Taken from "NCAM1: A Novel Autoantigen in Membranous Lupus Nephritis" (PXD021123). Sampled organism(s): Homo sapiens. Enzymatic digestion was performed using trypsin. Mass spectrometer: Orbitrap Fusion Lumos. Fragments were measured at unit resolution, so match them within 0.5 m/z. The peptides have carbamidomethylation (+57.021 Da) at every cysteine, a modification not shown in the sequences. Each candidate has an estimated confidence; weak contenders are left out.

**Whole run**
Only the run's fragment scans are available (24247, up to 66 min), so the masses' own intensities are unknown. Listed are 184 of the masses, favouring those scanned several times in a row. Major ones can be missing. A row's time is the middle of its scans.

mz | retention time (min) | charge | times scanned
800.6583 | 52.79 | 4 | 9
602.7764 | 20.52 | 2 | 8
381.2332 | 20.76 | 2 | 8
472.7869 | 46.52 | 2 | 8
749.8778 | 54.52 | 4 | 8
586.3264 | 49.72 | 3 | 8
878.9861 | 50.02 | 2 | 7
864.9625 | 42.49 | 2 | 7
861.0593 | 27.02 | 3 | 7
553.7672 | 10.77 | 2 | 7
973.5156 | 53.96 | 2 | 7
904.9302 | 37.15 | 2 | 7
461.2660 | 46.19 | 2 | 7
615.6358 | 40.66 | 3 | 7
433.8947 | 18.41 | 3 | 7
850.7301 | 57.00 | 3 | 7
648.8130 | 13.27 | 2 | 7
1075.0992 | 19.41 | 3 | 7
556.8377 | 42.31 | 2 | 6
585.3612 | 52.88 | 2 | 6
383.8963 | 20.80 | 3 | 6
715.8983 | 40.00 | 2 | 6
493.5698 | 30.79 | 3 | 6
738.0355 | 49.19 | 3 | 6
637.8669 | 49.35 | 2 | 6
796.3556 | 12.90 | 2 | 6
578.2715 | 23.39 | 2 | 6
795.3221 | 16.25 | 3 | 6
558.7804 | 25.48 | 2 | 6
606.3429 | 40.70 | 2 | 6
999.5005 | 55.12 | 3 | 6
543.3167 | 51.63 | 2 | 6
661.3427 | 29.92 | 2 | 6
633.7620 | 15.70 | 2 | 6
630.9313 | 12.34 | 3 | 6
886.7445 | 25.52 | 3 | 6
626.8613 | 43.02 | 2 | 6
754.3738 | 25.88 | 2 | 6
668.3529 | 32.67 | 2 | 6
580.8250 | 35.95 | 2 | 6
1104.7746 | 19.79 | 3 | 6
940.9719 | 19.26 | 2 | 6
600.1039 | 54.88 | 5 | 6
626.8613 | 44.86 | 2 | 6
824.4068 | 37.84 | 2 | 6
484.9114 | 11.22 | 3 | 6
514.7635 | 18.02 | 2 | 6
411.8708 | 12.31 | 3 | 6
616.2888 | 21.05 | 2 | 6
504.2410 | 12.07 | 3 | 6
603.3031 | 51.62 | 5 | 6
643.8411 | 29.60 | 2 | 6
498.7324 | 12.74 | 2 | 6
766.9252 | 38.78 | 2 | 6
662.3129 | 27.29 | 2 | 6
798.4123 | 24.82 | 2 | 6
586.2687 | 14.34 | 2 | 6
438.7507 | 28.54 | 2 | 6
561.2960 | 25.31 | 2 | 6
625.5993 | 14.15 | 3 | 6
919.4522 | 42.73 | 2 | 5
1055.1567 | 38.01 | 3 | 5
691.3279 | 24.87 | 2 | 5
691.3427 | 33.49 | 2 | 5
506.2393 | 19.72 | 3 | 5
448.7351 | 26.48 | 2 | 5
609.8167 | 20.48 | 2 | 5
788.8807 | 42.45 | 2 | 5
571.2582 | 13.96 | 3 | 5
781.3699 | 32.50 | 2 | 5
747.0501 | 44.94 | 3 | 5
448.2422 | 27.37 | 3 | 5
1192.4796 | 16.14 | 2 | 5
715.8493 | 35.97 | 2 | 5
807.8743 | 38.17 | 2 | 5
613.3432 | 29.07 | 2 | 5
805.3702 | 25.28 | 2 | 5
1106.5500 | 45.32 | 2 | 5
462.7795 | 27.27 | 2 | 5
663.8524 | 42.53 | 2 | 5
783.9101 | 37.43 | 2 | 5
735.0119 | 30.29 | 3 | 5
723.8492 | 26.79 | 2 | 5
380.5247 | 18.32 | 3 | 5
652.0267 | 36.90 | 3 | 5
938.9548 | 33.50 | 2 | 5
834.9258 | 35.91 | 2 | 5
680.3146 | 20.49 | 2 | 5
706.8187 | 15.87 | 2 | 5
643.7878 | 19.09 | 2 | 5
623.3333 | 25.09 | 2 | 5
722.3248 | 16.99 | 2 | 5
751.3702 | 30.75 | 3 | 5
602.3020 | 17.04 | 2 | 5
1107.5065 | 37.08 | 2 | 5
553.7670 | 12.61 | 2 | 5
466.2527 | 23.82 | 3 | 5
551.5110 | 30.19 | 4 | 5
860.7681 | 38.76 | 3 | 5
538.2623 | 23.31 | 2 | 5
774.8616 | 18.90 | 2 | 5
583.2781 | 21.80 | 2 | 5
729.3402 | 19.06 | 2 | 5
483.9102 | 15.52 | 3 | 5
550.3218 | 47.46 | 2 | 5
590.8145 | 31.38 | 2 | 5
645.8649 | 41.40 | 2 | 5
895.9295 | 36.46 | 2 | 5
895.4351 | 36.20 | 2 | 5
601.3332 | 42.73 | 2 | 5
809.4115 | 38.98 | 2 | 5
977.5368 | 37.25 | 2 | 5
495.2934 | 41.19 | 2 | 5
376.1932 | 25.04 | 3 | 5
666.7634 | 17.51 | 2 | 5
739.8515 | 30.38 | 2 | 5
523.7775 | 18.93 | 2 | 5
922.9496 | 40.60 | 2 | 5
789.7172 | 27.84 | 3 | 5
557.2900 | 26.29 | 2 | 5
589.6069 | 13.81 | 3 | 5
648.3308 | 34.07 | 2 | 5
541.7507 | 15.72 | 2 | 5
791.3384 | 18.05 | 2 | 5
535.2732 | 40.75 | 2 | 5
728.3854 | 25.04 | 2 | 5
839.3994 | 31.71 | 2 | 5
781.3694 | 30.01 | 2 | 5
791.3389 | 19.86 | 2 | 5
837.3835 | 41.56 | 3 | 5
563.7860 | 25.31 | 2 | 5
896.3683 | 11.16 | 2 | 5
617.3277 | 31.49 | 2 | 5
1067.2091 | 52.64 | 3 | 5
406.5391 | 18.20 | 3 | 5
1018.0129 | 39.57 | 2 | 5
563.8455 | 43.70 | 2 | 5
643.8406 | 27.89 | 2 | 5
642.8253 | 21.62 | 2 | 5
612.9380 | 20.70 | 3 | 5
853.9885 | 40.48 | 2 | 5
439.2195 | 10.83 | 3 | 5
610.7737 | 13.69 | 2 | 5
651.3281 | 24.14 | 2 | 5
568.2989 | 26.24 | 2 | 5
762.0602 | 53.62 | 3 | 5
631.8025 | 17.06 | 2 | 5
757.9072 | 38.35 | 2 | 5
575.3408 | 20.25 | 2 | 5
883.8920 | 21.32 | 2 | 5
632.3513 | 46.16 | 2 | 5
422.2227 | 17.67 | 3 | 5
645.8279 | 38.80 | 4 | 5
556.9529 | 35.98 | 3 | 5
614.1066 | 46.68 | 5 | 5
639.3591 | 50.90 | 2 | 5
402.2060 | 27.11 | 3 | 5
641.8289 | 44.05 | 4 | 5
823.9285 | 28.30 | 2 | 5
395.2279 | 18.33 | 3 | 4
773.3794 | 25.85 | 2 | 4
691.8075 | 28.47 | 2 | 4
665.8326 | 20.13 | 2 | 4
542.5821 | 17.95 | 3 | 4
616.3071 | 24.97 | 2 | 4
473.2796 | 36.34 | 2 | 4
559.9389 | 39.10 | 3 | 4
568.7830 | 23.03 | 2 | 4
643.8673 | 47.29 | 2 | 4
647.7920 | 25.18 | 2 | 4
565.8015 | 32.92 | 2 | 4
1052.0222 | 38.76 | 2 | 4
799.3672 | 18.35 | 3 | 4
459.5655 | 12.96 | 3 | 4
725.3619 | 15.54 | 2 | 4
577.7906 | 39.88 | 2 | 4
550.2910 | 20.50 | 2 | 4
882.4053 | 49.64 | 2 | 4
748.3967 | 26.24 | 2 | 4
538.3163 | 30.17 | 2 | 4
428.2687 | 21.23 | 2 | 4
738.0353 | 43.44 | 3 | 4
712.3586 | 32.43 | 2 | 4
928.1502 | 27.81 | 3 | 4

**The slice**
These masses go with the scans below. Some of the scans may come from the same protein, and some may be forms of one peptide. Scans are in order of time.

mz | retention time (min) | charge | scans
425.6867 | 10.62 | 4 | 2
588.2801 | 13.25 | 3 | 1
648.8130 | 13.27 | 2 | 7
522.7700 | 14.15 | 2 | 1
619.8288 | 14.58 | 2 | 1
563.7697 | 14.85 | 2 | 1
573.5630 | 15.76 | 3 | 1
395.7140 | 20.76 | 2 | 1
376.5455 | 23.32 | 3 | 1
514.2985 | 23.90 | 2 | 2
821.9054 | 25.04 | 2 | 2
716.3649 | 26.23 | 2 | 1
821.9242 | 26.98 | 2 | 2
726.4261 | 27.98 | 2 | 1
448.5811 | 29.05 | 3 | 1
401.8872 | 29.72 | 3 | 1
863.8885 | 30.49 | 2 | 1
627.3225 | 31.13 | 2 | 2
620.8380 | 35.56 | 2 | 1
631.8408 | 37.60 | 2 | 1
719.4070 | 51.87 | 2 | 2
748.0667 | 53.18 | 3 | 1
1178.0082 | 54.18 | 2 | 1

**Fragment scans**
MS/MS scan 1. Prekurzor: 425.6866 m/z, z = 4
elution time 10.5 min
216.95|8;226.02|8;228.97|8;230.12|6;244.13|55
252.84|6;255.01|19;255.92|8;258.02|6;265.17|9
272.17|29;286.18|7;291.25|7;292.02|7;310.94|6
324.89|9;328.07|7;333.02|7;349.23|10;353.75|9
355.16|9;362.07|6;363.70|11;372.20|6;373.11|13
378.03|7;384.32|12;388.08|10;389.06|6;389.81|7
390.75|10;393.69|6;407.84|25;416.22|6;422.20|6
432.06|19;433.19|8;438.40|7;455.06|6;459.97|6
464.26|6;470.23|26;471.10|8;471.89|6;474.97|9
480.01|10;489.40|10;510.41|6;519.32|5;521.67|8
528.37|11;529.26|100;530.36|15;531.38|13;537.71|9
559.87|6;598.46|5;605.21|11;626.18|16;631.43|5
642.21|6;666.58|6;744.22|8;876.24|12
Candidates:
1. DQEEIEDQSPPCPR [0.99]
Peak labels: 244.13 b2+, 265.17 y4++, 272.17 y2+, 355.16 b3-H2O+, 373.11 b3+, 432.06 y3+, 529.26 y4+, 530.36 y4+ isotope, 537.71 b9++, 744.22 b6+

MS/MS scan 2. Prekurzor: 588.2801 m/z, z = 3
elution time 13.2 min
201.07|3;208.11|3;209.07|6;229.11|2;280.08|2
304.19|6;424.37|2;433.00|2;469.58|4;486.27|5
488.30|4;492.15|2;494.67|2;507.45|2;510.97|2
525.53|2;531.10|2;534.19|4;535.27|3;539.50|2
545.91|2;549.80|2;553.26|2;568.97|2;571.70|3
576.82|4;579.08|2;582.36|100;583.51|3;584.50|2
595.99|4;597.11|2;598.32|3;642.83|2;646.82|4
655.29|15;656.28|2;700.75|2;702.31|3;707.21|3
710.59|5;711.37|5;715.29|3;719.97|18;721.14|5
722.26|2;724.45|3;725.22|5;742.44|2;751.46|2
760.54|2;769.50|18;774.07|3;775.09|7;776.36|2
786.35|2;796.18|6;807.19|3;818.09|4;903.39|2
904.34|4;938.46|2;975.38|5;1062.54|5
Candidates:
1. QPVENQEK(me)AEYEER [0.90]
Peak labels: 209.07 b2-NH3+, 304.19 y2+, 469.58 y7++, 534.19 y8++, 582.36 precursor-H2O+++, 598.32 y9++, 655.29 y10++, 707.21 y5-H2O+, 719.97 y11++, 725.22 y5+, 769.50 y12++, 796.18 y6+

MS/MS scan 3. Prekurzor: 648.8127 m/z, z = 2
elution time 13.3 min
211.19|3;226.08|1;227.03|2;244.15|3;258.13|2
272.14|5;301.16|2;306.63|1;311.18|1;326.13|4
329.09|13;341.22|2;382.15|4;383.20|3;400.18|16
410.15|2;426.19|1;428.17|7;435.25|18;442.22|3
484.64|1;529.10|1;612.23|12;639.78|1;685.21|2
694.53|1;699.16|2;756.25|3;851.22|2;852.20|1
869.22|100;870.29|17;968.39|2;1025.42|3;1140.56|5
Candidates:
1. EEAAPEQAAAGPR [0.85]
Peak labels: 272.14 y2+, 311.18 y3-H2O+, 329.09 y3+, 382.15 y4-H2O+, 400.18 y4+, 968.39 b10+, 1025.42 b11+

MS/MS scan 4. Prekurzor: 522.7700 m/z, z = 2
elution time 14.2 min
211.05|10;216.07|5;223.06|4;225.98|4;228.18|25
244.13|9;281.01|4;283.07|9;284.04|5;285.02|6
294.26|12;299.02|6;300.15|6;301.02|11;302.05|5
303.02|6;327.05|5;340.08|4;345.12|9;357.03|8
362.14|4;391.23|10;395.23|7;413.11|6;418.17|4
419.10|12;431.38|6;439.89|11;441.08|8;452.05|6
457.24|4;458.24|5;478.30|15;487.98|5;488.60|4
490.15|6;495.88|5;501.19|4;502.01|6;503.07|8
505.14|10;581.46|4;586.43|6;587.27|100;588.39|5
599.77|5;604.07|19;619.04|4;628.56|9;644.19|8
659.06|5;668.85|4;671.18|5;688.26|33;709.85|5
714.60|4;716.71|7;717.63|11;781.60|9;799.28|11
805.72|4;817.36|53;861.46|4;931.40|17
Candidates:
1. NLETVSPER [0.98]
Peak labels: 211.05 b2-NH3+, 228.18 b2+, 294.26 y5++, 340.08 b3-NH3+, 357.03 b3+, 458.24 b4+, 587.27 y5+, 588.39 y5+ isotope, 644.19 b6+, 671.18 y6-NH3+, 688.26 y6+, 799.28 y7-H2O+, 817.36 y7+

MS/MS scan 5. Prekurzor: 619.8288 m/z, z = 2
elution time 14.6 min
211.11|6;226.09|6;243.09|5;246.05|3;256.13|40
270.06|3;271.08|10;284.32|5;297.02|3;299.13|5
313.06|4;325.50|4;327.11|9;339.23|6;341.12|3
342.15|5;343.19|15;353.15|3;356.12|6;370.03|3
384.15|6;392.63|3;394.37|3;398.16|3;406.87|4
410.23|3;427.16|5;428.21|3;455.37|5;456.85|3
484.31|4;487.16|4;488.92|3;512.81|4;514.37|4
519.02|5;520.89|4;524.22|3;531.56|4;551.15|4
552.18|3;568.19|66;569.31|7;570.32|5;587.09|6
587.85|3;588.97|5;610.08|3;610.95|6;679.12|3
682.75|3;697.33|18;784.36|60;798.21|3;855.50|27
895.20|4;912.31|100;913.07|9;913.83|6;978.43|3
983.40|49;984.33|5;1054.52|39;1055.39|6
Candidates:
1. SPAKSPNPSTPR [0.75]
Peak labels: 256.13 b3+, 327.11 y6-H2O++, 384.15 b4+, 551.15 b6-NH3+, 568.19 b6+, 569.31 b6+ isotope, 855.50 y8+, 983.40 y9+, 984.33 y9+ isotope, 1054.52 y10+, 1055.39 y10+ isotope

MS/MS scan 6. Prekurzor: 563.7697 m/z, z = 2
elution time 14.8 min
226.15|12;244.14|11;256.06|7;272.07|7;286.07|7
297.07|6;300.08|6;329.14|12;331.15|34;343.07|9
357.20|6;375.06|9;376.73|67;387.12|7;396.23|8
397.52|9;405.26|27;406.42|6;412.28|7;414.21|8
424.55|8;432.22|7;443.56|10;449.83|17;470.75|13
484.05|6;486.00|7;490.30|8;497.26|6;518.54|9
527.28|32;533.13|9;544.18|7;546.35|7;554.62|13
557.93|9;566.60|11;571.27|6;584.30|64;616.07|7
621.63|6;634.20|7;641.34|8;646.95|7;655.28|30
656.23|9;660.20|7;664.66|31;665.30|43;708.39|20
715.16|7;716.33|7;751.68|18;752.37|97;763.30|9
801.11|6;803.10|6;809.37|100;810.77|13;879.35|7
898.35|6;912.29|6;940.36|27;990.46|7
Candidates:
1. GEMGPAGPTGPR [0.99]
Peak labels: 272.07 y2+, 300.08 b3-H2O+, 329.14 y3+, 357.20 b4-H2O+, 375.06 b4+, 376.73 y8++, 405.26 y9++, 470.75 y10++, 527.28 y5+, 554.62 precursor-H2O++, 584.30 y6+, 655.28 y7+, 656.23 y7+ isotope, 752.37 y8+, 809.37 y9+, 940.36 y10+

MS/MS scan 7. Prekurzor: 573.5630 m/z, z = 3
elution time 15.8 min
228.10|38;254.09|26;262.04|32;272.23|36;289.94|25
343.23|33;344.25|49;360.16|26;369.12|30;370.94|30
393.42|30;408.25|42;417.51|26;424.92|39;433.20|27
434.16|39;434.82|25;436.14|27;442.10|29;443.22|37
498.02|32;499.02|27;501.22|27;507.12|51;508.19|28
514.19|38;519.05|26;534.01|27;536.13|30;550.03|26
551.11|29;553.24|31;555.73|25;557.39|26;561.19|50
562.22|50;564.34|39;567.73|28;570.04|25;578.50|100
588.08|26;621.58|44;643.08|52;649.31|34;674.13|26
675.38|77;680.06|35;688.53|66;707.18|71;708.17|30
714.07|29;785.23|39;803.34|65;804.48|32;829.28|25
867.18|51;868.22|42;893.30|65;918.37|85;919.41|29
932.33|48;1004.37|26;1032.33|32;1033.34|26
Candidates:
1. ESDQGAYTCEAM(ox)NAR [0.90]
Peak labels: 228.10 y2-H2O+, 254.09 y4++, 360.16 y3+, 434.16 y7++, 442.10 b4-H2O+, 507.12 y4+, 567.73 precursor-H2O+++, 570.04 b6-H2O+, 588.08 b6+, 680.06 b12++, 707.18 y6+, 708.17 y6+ isotope, 867.18 y7+

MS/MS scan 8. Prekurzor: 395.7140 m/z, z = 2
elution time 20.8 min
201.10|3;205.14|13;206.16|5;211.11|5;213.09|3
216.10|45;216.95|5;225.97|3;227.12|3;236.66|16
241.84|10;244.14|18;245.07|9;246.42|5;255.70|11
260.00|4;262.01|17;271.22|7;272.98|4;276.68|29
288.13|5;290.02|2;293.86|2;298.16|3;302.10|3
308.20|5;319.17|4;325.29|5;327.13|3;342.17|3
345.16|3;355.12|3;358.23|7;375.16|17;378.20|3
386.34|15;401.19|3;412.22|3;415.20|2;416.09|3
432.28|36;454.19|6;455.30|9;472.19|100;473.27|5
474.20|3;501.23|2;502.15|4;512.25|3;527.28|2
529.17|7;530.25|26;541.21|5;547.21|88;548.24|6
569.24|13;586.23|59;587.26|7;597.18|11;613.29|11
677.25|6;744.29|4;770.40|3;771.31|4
Candidates:
1. LFGGPGSR [0.99]
Peak labels: 244.14 y2-H2O+, 262.01 y2+, 302.10 y3-NH3+, 319.17 y3+, 375.16 b4+, 416.09 y4+, 454.19 b5-H2O+, 472.19 b5+, 501.23 a6+, 512.25 y6-H2O+, 529.17 b6+, 530.25 y6+, 677.25 y7+

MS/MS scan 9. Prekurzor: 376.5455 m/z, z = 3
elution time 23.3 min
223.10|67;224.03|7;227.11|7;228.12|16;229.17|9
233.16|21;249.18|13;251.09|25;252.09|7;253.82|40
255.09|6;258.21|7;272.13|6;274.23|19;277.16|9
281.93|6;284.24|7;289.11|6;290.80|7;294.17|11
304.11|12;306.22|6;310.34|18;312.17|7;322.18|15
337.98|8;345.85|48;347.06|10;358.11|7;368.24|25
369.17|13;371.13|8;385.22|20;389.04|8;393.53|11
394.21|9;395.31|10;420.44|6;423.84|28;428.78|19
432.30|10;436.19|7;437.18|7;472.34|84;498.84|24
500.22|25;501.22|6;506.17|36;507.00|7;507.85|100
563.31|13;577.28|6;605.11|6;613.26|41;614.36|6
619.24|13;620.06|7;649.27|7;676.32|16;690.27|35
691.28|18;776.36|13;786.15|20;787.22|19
Candidates:
1. (pyro)-QPLALNVAYR [0.70]
Peak labels: 253.82 b5++, 294.17 a3+, 304.11 b3-H2O+, 322.18 b3+, 337.98 y2+, 368.24 y6++, 506.17 b5+, 507.00 b5+ isotope

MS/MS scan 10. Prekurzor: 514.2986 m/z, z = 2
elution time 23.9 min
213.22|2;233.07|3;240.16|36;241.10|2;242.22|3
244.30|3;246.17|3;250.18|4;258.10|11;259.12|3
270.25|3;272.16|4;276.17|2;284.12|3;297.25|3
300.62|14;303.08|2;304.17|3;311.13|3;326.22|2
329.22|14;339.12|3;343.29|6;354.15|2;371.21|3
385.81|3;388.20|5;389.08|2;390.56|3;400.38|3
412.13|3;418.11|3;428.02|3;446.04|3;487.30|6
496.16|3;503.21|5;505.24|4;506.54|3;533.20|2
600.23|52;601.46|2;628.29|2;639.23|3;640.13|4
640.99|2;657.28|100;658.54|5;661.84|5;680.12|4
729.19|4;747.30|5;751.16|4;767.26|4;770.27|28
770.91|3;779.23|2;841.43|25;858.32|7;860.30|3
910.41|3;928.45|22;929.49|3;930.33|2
Candidates:
1. K(me)DLKTGHSK [0.30]
2. SVALASGLPGR [0.10]
3. KD(me)LKTGHSK [0.05]
Peak labels for the leading candidate: 240.16 b2-H2O+, 258.10 b2+, 300.62 b5++, 329.22 y6++ or b6++, 600.23 b5+, 657.28 y6+, 770.27 y7+

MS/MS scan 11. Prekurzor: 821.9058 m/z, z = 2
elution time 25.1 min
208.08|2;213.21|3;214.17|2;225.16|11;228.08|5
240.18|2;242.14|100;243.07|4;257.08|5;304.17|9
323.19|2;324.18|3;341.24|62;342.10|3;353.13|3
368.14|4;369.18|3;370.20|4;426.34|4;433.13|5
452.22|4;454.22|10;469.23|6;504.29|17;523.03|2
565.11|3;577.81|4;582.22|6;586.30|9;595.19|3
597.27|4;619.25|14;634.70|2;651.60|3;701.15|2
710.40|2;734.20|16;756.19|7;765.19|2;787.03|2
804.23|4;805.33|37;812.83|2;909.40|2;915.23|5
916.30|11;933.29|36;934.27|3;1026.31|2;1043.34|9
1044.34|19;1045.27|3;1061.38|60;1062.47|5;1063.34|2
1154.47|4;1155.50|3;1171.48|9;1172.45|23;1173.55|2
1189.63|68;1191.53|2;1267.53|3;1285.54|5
Candidates:
1. IQVLQQQADDAEER [0.99]
Peak labels: 225.16 b2-NH3+, 242.14 b2+, 304.17 y2+, 323.19 b3-H2O+, 324.18 b3-NH3+, 341.24 b3+, 426.34 a4+, 433.13 y3+, 454.22 b4+, 504.29 y4+, 582.22 b5+, 586.30 y10-H2O++, 595.19 y10++, 619.25 y5+, 710.40 b6+, 734.20 y6+, 805.33 y7+, 909.40 b8+, 915.23 y8-H2O+, 916.30 y8-NH3+, 933.29 y8+, 934.27 y8+ isotope, 1043.34 y9-H2O+, 1044.34 y9-NH3+, 1045.27 y9-NH3+ isotope, 1061.38 y9+, 1062.47 y9+ isotope, 1171.48 y10-H2O+, 1172.45 y10-NH3+, 1173.55 y10-NH3+ isotope, 1189.63 y10+, 1285.54 y11-NH3+

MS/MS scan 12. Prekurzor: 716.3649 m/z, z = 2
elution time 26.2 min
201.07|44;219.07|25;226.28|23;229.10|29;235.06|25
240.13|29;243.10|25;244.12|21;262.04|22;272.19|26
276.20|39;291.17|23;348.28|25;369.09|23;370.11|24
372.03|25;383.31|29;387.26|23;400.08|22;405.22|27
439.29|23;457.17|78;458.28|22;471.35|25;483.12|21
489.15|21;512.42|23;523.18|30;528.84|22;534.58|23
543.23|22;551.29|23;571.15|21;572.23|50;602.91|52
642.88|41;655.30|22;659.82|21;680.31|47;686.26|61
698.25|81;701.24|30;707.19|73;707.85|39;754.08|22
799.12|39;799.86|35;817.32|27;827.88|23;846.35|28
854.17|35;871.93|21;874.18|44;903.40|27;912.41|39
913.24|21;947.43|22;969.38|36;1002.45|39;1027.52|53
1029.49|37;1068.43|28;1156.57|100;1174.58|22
Candidates:
1. FKEDLLNN(deam)GQPR [0.95]
Peak labels: 272.19 y2+, 276.20 b2+, 400.08 y3+ or y7++, 405.22 b3+, 439.29 y4-H2O+, 457.17 y4+, 458.28 y4+ isotope, 572.23 y5+, 642.88 y11++, 686.26 y6+, 707.19 precursor-H2O++, 912.41 y8+, 913.24 y8+ isotope, 947.43 a8+, 1027.52 y9+, 1156.57 y10+

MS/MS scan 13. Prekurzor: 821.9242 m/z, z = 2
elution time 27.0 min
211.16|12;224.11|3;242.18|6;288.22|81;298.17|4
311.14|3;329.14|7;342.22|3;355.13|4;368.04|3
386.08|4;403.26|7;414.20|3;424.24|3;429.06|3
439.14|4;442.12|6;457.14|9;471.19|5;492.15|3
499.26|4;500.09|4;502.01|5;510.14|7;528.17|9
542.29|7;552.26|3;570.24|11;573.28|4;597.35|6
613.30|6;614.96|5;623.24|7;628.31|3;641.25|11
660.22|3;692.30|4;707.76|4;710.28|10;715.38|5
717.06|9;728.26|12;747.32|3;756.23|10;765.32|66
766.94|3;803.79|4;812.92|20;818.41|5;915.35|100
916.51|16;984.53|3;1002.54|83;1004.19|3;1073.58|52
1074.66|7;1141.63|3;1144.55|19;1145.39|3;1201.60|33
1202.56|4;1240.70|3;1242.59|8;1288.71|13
Candidates:
1. LPSGSGAASPTGSAVDIR [0.99]
Peak labels: 211.16 b2+, 288.22 y2+, 298.17 b3+, 355.13 b4+, 403.26 y3+, 414.20 a5+, 424.24 b5-H2O+, 442.12 b5+, 471.19 a6+, 499.26 b6+, 542.29 a7+, 552.26 b7-H2O+, 570.24 b7+, 573.28 y5+, 613.30 a8+, 623.24 b8-H2O+, 641.25 b8+, 660.22 y6+, 710.28 b9-H2O+, 717.06 y16++, 728.26 b9+, 765.32 y17++, 812.92 precursor-H2O++, 818.41 y8+, 915.35 y9+, 916.51 y9+ isotope, 984.53 y10-H2O+, 1002.54 y10+, 1073.58 y11+, 1074.66 y11+ isotope, 1141.63 b14+, 1144.55 y12+, 1145.39 y12+ isotope, 1201.60 y13+, 1202.56 y13+ isotope, 1240.70 b15+, 1288.71 y14+

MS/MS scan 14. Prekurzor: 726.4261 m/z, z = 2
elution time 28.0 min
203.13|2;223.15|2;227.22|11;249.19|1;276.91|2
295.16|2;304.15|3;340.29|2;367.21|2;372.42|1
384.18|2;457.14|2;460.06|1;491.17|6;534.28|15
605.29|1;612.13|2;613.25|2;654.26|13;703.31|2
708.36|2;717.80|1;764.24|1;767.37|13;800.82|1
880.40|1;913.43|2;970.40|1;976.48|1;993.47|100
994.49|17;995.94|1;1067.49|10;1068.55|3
Candidates:
1. ASLLVGGLAGPGGARR [0.60]
Peak labels: 534.28 y12++, 993.47 b12+, 994.49 b12+ isotope, 1067.49 y12+, 1068.55 y12+ isotope

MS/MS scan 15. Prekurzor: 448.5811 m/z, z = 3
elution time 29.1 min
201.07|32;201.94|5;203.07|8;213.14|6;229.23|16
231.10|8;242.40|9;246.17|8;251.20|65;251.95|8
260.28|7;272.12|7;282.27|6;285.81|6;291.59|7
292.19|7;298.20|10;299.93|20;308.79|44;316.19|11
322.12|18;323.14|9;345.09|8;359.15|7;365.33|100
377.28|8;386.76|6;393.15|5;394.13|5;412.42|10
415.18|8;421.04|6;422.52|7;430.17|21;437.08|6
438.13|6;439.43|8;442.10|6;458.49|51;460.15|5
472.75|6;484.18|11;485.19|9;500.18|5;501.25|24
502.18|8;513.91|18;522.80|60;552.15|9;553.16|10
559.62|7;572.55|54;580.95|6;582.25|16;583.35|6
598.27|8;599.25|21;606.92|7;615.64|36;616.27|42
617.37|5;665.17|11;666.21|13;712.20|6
Candidates:
1. LKKNMGGLMHSK [0.40]
Peak labels: 242.40 b2+, 365.33 y7++ or b7++, 552.15 y10++, 615.64 y5+ or b5+, 616.27 y11++

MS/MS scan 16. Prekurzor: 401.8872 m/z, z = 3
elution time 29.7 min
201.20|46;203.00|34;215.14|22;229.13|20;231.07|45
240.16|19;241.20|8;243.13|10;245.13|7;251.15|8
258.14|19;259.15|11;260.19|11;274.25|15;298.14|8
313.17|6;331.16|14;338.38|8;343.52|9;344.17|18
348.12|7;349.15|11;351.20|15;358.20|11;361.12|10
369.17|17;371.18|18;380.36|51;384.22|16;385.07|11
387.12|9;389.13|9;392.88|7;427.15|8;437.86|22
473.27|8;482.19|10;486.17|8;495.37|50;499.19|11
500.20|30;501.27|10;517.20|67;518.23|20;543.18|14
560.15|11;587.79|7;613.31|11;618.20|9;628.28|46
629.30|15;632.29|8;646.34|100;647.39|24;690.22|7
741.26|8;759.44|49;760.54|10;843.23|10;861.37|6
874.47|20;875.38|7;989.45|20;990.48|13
Candidates:
1. TIDDLEDK(me)LK [0.75]
2. TIDDLED(me)KLK [0.10]
Localization is not certain.
Peak labels for the leading candidate: 215.14 b2+, 243.13 y2-NH3+, 260.19 y2+, 344.17 b6++, 380.36 y6++, 384.22 y3-H2O+, 392.88 b7-H2O++, 427.15 b4-H2O+, 437.86 y7++, 495.37 y8++, 517.20 y4+, 518.23 y4+ isotope, 646.34 y5+, 647.39 y5+ isotope, 759.44 y6+, 760.54 y6+ isotope, 874.47 y7+, 875.38 y7+ isotope, 989.45 y8+, 990.48 y8+ isotope

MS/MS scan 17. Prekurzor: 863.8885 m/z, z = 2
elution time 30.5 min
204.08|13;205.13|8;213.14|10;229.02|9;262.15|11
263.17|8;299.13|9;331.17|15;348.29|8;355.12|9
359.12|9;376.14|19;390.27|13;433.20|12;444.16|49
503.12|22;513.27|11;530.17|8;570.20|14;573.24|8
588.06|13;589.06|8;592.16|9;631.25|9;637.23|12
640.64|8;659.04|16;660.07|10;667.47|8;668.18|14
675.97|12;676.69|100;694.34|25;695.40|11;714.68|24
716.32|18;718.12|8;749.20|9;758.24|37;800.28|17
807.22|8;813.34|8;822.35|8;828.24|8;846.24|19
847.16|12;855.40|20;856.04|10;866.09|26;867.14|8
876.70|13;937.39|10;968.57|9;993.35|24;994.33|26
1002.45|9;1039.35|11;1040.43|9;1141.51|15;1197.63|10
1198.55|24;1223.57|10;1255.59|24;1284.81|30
Candidates:
1. FGGNPGGFGNQGGFGNSR [0.99]
Peak labels: 262.15 y2+ or b3+, 348.29 a4+, 359.12 b4-NH3+ or y3-NH3+, 376.14 b4+ or y3+, 433.20 y4+, 513.27 b6-NH3+, 530.17 b6+, 570.20 b7-NH3+, 637.23 y6+, 676.69 y14++, 694.34 y7+, 695.40 y7+ isotope, 716.32 b8-H2O+, 822.35 y8+, 993.35 y10+, 1197.63 y12+

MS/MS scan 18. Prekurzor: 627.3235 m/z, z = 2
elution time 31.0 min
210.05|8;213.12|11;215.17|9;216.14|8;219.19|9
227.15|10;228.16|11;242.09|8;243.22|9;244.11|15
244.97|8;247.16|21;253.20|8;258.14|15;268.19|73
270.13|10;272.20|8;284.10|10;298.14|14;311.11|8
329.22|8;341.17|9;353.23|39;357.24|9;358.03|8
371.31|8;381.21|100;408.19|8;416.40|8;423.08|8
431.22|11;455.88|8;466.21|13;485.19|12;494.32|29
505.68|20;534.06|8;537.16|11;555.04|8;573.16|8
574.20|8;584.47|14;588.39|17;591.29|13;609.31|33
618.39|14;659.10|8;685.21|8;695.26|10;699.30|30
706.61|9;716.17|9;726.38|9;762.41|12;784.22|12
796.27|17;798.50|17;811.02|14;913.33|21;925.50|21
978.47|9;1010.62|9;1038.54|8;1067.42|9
Candidates: not identified

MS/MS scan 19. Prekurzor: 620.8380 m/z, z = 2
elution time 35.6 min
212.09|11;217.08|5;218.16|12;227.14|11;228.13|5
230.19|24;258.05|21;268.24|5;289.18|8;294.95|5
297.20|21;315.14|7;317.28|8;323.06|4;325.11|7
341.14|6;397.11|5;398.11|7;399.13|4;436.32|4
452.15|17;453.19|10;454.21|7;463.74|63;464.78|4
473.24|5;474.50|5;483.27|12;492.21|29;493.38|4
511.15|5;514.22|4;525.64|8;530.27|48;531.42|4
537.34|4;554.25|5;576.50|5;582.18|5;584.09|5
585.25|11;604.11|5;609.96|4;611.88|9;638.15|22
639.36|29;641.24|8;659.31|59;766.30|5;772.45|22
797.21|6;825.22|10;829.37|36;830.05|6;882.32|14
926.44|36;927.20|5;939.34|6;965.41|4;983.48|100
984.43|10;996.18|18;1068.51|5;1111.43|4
Candidates:
1. EAGGLPLELWR [0.80]
2. EAGGPLLELWR [0.05]
These differ by one swap of neighbours.
Peak labels for the leading candidate: 230.19 a3+, 258.05 b3+, 297.20 b4-H2O+, 315.14 b4+, 463.74 y7++, 483.27 y8-H2O++, 492.21 y8++, 585.25 y4-H2O+, 611.88 precursor-H2O++, 638.15 b7+, 926.44 y7+, 965.41 y8-H2O+, 983.48 y8+, 984.43 y8+ isotope, 1111.43 y10+

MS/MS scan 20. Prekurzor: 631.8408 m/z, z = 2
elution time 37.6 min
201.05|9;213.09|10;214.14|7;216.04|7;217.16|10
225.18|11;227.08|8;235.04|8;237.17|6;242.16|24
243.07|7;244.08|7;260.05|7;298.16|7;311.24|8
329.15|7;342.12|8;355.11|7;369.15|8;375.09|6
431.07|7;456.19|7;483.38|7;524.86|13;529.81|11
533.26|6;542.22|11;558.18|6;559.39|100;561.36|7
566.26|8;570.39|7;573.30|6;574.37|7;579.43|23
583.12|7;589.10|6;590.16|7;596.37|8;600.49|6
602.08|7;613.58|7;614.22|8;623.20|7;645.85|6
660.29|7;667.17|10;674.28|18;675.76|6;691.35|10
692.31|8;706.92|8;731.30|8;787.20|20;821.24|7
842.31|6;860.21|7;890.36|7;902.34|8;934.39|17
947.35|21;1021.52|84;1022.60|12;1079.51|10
Candidates:
1. LQSFLDPSVTR [0.99]
Peak labels: 225.18 b2-NH3+, 242.16 b2+, 311.24 b3-H2O+, 329.15 b3+, 375.09 y3+, 542.22 y5-NH3+, 559.39 y5+, 566.26 y10-H2O++, 674.28 y6+, 787.20 y7+, 934.39 y8+, 1021.52 y9+, 1022.60 y9+ isotope

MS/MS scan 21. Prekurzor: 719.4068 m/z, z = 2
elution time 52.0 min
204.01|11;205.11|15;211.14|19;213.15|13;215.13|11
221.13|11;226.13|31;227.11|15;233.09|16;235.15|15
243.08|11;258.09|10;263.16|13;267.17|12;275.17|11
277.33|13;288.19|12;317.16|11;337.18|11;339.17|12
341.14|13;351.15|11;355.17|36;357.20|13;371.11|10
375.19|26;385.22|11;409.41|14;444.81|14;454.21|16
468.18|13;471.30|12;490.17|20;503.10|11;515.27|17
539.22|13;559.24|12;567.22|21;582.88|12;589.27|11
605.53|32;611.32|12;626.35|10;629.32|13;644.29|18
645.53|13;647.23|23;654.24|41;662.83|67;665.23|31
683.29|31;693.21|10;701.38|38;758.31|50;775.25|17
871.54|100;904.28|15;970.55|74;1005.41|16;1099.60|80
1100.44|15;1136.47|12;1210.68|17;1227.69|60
Candidates:
1. LPKNINGTDPIQK [0.80]
2. LPKNNIGTDPIQK [0.10]
These differ by one swap of neighbours.
Peak labels for the leading candidate: 211.14 b2+, 258.09 y2-NH3+, 275.17 y2+, 339.17 b3+, 351.15 y6++, 605.53 y11-H2O++, 662.83 y12++, 701.38 y6+, 758.31 y7+, 1099.60 y10+, 1100.44 y10+ isotope, 1210.68 y11-NH3+, 1227.69 y11+

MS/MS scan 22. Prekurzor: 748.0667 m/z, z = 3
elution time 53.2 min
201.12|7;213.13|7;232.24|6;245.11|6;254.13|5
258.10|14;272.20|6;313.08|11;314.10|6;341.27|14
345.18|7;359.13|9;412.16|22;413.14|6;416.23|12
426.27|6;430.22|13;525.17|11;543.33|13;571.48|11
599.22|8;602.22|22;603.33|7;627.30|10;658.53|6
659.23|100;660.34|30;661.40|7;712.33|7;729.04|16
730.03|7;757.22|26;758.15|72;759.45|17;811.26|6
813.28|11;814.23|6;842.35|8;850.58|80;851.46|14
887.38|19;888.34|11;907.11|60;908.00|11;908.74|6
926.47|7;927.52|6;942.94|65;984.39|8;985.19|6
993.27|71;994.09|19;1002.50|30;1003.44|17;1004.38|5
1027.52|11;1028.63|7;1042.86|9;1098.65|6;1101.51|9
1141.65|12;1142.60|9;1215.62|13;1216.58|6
Candidates:
1. SVVGSGSWQRVNAQTAVRSPR [0.90]
Peak labels: 254.13 y2-H2O+, 258.10 a3+ or y4++, 272.20 y2+, 341.27 y3-H2O+, 359.13 y3+, 412.16 b5-H2O+, 413.14 b5-H2O+ isotope, 430.22 b5+, 729.04 b14++, 907.11 y16++, 942.94 b18++

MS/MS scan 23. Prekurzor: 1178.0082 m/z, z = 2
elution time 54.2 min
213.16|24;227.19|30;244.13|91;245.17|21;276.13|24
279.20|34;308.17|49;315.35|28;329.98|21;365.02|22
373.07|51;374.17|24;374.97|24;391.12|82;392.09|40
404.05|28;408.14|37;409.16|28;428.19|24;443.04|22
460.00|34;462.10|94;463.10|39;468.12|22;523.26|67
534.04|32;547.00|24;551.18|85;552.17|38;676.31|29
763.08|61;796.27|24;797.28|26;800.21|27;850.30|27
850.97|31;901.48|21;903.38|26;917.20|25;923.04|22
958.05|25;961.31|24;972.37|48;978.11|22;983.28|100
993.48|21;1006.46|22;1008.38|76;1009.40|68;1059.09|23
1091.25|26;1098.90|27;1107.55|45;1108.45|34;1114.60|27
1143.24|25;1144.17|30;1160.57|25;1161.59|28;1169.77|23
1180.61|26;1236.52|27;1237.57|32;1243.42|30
Candidates:
1. WGFCPDPTSAEVGCDTIWEK [0.99]
Peak labels: 244.13 b2+, 276.13 y2+, 373.07 b3-H2O+, 391.12 b3+, 462.10 y3+, 463.10 y3+ isotope, 551.18 b4+, 552.17 b4+ isotope, 676.31 y5+, 763.08 b6+, 961.31 b8+, 983.28 y17++, 1008.38 y8+, 1107.55 y9+, 1108.45 y9+ isotope, 1169.77 precursor-NH3++, 1236.52 y10+

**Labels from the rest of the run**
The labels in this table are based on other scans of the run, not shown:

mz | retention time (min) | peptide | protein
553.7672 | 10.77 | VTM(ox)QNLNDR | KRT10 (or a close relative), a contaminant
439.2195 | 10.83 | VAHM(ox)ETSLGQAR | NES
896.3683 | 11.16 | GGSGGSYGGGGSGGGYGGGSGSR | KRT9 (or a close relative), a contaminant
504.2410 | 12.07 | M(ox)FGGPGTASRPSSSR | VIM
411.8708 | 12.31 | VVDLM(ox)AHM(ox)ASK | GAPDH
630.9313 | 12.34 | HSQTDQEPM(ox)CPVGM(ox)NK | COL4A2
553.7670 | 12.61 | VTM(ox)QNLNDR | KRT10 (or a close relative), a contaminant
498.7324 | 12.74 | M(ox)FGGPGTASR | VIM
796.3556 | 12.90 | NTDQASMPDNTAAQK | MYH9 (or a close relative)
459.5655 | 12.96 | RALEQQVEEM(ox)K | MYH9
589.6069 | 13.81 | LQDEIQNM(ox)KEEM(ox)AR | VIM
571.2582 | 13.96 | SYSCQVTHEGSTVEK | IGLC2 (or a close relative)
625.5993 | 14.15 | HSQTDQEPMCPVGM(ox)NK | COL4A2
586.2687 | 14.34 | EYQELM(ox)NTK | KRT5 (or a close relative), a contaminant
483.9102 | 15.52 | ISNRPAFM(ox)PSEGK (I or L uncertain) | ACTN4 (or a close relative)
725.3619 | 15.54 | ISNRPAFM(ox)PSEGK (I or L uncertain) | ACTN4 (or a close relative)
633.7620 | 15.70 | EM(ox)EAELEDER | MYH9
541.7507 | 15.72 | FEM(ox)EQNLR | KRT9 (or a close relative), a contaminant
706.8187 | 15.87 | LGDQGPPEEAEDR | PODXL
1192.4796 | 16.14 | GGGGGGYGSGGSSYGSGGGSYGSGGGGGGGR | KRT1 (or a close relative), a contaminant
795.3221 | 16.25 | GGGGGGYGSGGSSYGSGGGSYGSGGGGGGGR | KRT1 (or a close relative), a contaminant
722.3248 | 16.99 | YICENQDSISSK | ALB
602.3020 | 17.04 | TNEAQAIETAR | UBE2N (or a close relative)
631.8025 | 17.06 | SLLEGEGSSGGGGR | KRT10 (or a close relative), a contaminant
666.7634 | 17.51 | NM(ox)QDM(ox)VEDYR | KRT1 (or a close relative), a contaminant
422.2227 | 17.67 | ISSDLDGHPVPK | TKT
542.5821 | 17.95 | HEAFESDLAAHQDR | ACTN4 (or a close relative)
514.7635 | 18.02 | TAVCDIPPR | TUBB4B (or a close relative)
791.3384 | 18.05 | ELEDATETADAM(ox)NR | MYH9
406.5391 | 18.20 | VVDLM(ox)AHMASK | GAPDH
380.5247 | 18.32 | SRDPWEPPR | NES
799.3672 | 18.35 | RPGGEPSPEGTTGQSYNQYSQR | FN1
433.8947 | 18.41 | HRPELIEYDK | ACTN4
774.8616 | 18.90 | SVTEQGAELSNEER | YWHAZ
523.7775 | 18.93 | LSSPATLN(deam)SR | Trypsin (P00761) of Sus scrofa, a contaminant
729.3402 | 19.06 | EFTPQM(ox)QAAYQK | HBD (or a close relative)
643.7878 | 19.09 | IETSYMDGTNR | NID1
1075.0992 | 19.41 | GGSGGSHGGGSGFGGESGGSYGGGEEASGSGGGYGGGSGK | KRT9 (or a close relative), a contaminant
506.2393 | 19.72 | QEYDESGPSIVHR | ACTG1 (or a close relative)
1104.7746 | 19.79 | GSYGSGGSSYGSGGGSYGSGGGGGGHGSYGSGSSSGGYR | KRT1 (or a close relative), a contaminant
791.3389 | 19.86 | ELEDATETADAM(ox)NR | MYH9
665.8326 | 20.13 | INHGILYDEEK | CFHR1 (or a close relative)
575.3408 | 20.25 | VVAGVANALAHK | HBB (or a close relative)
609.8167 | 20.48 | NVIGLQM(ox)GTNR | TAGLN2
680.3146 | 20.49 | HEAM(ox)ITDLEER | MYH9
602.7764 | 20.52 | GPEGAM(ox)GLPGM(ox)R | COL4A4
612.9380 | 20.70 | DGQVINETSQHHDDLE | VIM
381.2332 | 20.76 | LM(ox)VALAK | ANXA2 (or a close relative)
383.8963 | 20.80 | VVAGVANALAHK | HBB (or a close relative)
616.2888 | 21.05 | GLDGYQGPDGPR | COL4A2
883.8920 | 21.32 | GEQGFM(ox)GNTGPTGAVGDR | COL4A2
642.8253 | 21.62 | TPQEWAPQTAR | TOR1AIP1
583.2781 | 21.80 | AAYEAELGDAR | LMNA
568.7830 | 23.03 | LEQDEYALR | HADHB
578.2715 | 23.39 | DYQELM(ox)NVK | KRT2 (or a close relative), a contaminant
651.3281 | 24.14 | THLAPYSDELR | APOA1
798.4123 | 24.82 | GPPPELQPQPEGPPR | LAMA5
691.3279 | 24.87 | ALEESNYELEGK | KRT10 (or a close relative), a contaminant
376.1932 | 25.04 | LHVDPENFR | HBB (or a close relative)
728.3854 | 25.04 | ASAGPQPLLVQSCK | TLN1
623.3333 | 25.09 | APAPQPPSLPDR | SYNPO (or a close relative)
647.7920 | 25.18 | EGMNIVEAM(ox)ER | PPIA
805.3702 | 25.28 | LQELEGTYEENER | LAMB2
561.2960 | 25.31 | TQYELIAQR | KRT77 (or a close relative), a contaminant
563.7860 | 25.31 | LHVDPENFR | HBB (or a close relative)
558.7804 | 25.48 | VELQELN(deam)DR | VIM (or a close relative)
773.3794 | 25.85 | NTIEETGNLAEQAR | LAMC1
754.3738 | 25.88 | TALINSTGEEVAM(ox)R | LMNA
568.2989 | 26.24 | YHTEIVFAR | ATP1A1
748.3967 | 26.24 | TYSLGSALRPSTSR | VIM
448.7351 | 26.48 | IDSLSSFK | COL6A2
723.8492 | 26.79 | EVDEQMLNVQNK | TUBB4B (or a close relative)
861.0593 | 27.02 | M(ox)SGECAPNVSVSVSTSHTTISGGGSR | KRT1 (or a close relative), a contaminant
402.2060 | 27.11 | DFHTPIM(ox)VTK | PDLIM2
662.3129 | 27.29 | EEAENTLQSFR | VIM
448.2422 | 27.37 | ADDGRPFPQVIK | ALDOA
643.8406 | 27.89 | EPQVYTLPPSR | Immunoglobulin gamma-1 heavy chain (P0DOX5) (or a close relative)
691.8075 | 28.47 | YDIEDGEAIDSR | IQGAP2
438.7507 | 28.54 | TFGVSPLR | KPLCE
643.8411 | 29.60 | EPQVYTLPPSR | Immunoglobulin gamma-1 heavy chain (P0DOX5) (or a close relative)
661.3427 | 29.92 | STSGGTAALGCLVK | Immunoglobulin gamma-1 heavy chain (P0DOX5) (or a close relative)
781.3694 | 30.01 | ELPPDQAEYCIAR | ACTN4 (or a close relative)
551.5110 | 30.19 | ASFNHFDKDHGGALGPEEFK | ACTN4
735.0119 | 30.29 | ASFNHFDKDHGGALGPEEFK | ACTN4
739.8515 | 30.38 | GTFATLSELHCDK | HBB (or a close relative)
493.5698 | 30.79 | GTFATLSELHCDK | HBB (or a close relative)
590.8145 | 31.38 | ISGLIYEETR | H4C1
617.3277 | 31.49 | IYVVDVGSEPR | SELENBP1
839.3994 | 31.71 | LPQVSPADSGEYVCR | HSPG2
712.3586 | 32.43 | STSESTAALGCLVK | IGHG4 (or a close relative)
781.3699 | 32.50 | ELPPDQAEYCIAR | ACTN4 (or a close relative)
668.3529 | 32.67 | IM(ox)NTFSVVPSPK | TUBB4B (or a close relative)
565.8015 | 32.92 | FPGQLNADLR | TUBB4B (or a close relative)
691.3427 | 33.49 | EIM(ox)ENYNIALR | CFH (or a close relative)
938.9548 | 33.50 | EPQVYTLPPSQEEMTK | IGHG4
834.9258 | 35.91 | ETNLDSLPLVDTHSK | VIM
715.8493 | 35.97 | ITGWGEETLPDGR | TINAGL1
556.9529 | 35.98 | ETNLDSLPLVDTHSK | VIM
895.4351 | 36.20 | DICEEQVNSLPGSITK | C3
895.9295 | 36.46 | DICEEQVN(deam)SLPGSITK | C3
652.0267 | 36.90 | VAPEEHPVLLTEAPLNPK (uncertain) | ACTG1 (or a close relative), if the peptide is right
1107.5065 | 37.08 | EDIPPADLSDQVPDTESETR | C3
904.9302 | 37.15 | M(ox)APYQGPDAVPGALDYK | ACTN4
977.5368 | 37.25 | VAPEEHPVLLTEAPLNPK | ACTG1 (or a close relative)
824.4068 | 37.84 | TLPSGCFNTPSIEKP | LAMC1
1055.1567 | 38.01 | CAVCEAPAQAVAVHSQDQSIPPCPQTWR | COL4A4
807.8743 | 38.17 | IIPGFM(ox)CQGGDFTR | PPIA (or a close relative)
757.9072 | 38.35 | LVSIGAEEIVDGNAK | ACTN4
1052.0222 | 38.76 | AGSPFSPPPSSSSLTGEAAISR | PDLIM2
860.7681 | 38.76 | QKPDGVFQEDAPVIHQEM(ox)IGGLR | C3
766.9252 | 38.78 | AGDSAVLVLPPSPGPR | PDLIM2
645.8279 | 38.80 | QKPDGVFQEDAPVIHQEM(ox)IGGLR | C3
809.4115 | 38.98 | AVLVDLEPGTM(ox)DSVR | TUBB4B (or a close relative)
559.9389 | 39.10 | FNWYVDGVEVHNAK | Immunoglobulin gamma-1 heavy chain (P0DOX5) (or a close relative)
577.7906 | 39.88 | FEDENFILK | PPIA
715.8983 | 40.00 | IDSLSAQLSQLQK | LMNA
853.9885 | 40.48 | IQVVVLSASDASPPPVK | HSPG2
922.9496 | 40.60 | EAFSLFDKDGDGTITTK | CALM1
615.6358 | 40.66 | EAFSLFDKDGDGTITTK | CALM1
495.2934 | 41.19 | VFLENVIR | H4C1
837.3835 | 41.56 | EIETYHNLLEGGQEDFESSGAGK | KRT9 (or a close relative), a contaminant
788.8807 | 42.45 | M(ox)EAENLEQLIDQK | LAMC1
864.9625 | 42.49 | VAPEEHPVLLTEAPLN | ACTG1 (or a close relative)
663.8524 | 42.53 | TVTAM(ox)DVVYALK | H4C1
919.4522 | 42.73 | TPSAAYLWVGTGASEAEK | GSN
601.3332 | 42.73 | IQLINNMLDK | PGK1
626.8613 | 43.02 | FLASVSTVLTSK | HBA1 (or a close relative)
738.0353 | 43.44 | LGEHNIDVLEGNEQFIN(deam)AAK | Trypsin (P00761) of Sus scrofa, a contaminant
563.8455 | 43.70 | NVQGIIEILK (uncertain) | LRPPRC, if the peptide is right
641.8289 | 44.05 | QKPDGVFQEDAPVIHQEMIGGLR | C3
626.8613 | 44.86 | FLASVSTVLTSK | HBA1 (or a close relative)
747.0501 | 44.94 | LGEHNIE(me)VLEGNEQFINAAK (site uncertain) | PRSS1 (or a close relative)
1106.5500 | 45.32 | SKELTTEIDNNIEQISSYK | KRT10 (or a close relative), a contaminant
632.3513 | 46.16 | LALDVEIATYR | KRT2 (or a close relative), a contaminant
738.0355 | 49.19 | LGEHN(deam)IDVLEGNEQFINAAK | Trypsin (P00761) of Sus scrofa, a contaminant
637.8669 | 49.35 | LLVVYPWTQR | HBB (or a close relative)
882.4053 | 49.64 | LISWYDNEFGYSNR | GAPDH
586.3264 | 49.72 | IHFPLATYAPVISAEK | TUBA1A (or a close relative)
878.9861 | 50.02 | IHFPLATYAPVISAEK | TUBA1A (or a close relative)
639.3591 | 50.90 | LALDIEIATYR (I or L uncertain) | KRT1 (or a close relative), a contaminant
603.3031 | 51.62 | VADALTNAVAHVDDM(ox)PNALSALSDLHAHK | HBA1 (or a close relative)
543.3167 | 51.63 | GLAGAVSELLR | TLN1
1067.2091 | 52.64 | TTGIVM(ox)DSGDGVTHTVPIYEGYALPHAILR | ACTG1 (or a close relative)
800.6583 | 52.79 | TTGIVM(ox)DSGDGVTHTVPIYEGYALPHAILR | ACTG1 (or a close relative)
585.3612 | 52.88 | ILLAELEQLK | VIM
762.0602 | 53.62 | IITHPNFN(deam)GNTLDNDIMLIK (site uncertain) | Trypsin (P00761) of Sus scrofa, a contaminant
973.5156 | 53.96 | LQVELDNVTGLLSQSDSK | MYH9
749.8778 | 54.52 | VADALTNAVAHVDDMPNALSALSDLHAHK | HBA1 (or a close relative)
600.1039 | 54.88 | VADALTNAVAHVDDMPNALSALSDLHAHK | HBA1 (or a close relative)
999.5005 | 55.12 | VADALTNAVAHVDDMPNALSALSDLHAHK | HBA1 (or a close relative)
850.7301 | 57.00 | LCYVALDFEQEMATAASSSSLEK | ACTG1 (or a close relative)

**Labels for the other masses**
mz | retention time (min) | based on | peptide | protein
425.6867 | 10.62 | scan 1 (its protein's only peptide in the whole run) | DQEEIEDQSPPCPR | NBPF4 (or a close relative) (rests on one peptide)
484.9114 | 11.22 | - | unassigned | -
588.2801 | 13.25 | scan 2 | QPVENQEK(me)AEYEER | PLA2R1
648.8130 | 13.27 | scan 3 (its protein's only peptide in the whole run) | EEAAPEQAAAGPR | IDNK (rests on one peptide)
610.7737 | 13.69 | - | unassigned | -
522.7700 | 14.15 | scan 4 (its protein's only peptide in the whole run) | NLETVSPER | MDM1 (rests on one peptide)
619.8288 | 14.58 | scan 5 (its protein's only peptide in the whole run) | SPAKSPNPSTPR (uncertain) | RSL1D1, if the peptide is right (rests on one peptide)
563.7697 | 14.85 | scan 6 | GEMGPAGPTGPR | COL4A1
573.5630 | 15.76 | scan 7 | ESDQGAYTCEAM(ox)NAR | HSPG2
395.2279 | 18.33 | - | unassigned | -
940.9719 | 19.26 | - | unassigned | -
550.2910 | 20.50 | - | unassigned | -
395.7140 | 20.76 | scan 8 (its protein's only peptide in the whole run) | LFGGPGSR | ARHGEF17 (rests on one peptide)
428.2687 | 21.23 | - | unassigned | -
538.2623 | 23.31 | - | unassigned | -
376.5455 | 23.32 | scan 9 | (pyro)-QPLALNVAYR (uncertain) | ILF2, if the peptide is right
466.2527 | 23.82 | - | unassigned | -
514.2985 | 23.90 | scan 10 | K(me)DLKTGHSK (only a guess) | TARDBP, if the peptide is right
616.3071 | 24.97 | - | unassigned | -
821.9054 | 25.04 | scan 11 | IQVLQQQADDAEER | TPM3 (or a close relative)
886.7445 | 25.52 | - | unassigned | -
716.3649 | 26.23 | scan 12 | FKEDLLNN(deam)GQPR | PALLD
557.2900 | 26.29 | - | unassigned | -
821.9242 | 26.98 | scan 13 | LPSGSGAASPTGSAVDIR | AHNAK
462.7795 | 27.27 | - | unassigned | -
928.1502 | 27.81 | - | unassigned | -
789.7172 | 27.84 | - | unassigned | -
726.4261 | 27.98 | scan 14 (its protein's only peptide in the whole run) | ASLLVGGLAGPGGARR (uncertain) | GRID2IP, if the peptide is right (rests on one peptide)
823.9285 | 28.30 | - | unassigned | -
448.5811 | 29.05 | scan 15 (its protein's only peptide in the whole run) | LKKNMGGLMHSK (only a guess) | OTUD7B, if the peptide is right (rests on one peptide)
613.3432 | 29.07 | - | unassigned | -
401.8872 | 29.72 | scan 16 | TIDDLEDK(me)LK (site uncertain) | TPM3
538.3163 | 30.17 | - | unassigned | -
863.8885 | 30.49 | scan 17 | FGGNPGGFGNQGGFGNSR | TARDBP
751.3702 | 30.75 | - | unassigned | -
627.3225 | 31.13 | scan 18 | unassigned | -
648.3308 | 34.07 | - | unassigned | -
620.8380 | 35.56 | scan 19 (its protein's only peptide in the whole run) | EAGGLPLELWR (uncertain) | FBXO10, if the peptide is right (rests on one peptide)
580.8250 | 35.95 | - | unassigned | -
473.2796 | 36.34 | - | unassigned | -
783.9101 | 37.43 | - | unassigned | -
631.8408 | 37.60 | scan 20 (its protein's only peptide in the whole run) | LQSFLDPSVTR | FMNL3 (rests on one peptide)
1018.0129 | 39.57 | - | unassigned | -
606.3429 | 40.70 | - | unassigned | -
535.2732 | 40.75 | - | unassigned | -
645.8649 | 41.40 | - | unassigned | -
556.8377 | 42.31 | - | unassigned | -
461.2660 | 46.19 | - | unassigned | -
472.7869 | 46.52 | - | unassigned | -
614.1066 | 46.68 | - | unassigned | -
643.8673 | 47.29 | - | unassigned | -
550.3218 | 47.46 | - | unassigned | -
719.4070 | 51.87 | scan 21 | LPKNINGTDPIQK (uncertain) | ANO6, if the peptide is right
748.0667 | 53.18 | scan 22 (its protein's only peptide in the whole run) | SVVGSGSWQRVNAQTAVRSPR | MYOM2 (rests on one peptide)
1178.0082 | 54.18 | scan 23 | WGFCPDPTSAEVGCDTIWEK | PLA2R1

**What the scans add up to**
- Scans 2 and 23: 2 peptides of Secretory phospholipase A2 receptor (PLA2R1, Q13018). These scans cover residues 216-235 and 645-658 of its 1463 residues.
- Scans 11 and 16: 2 peptides of Isoform 2 of Tropomyosin alpha-3 chain (TPM3, P06753-2). These scans cover residues 14-27 and 216-225 of its 248 residues. 1 of the peptides could also come from a close relative.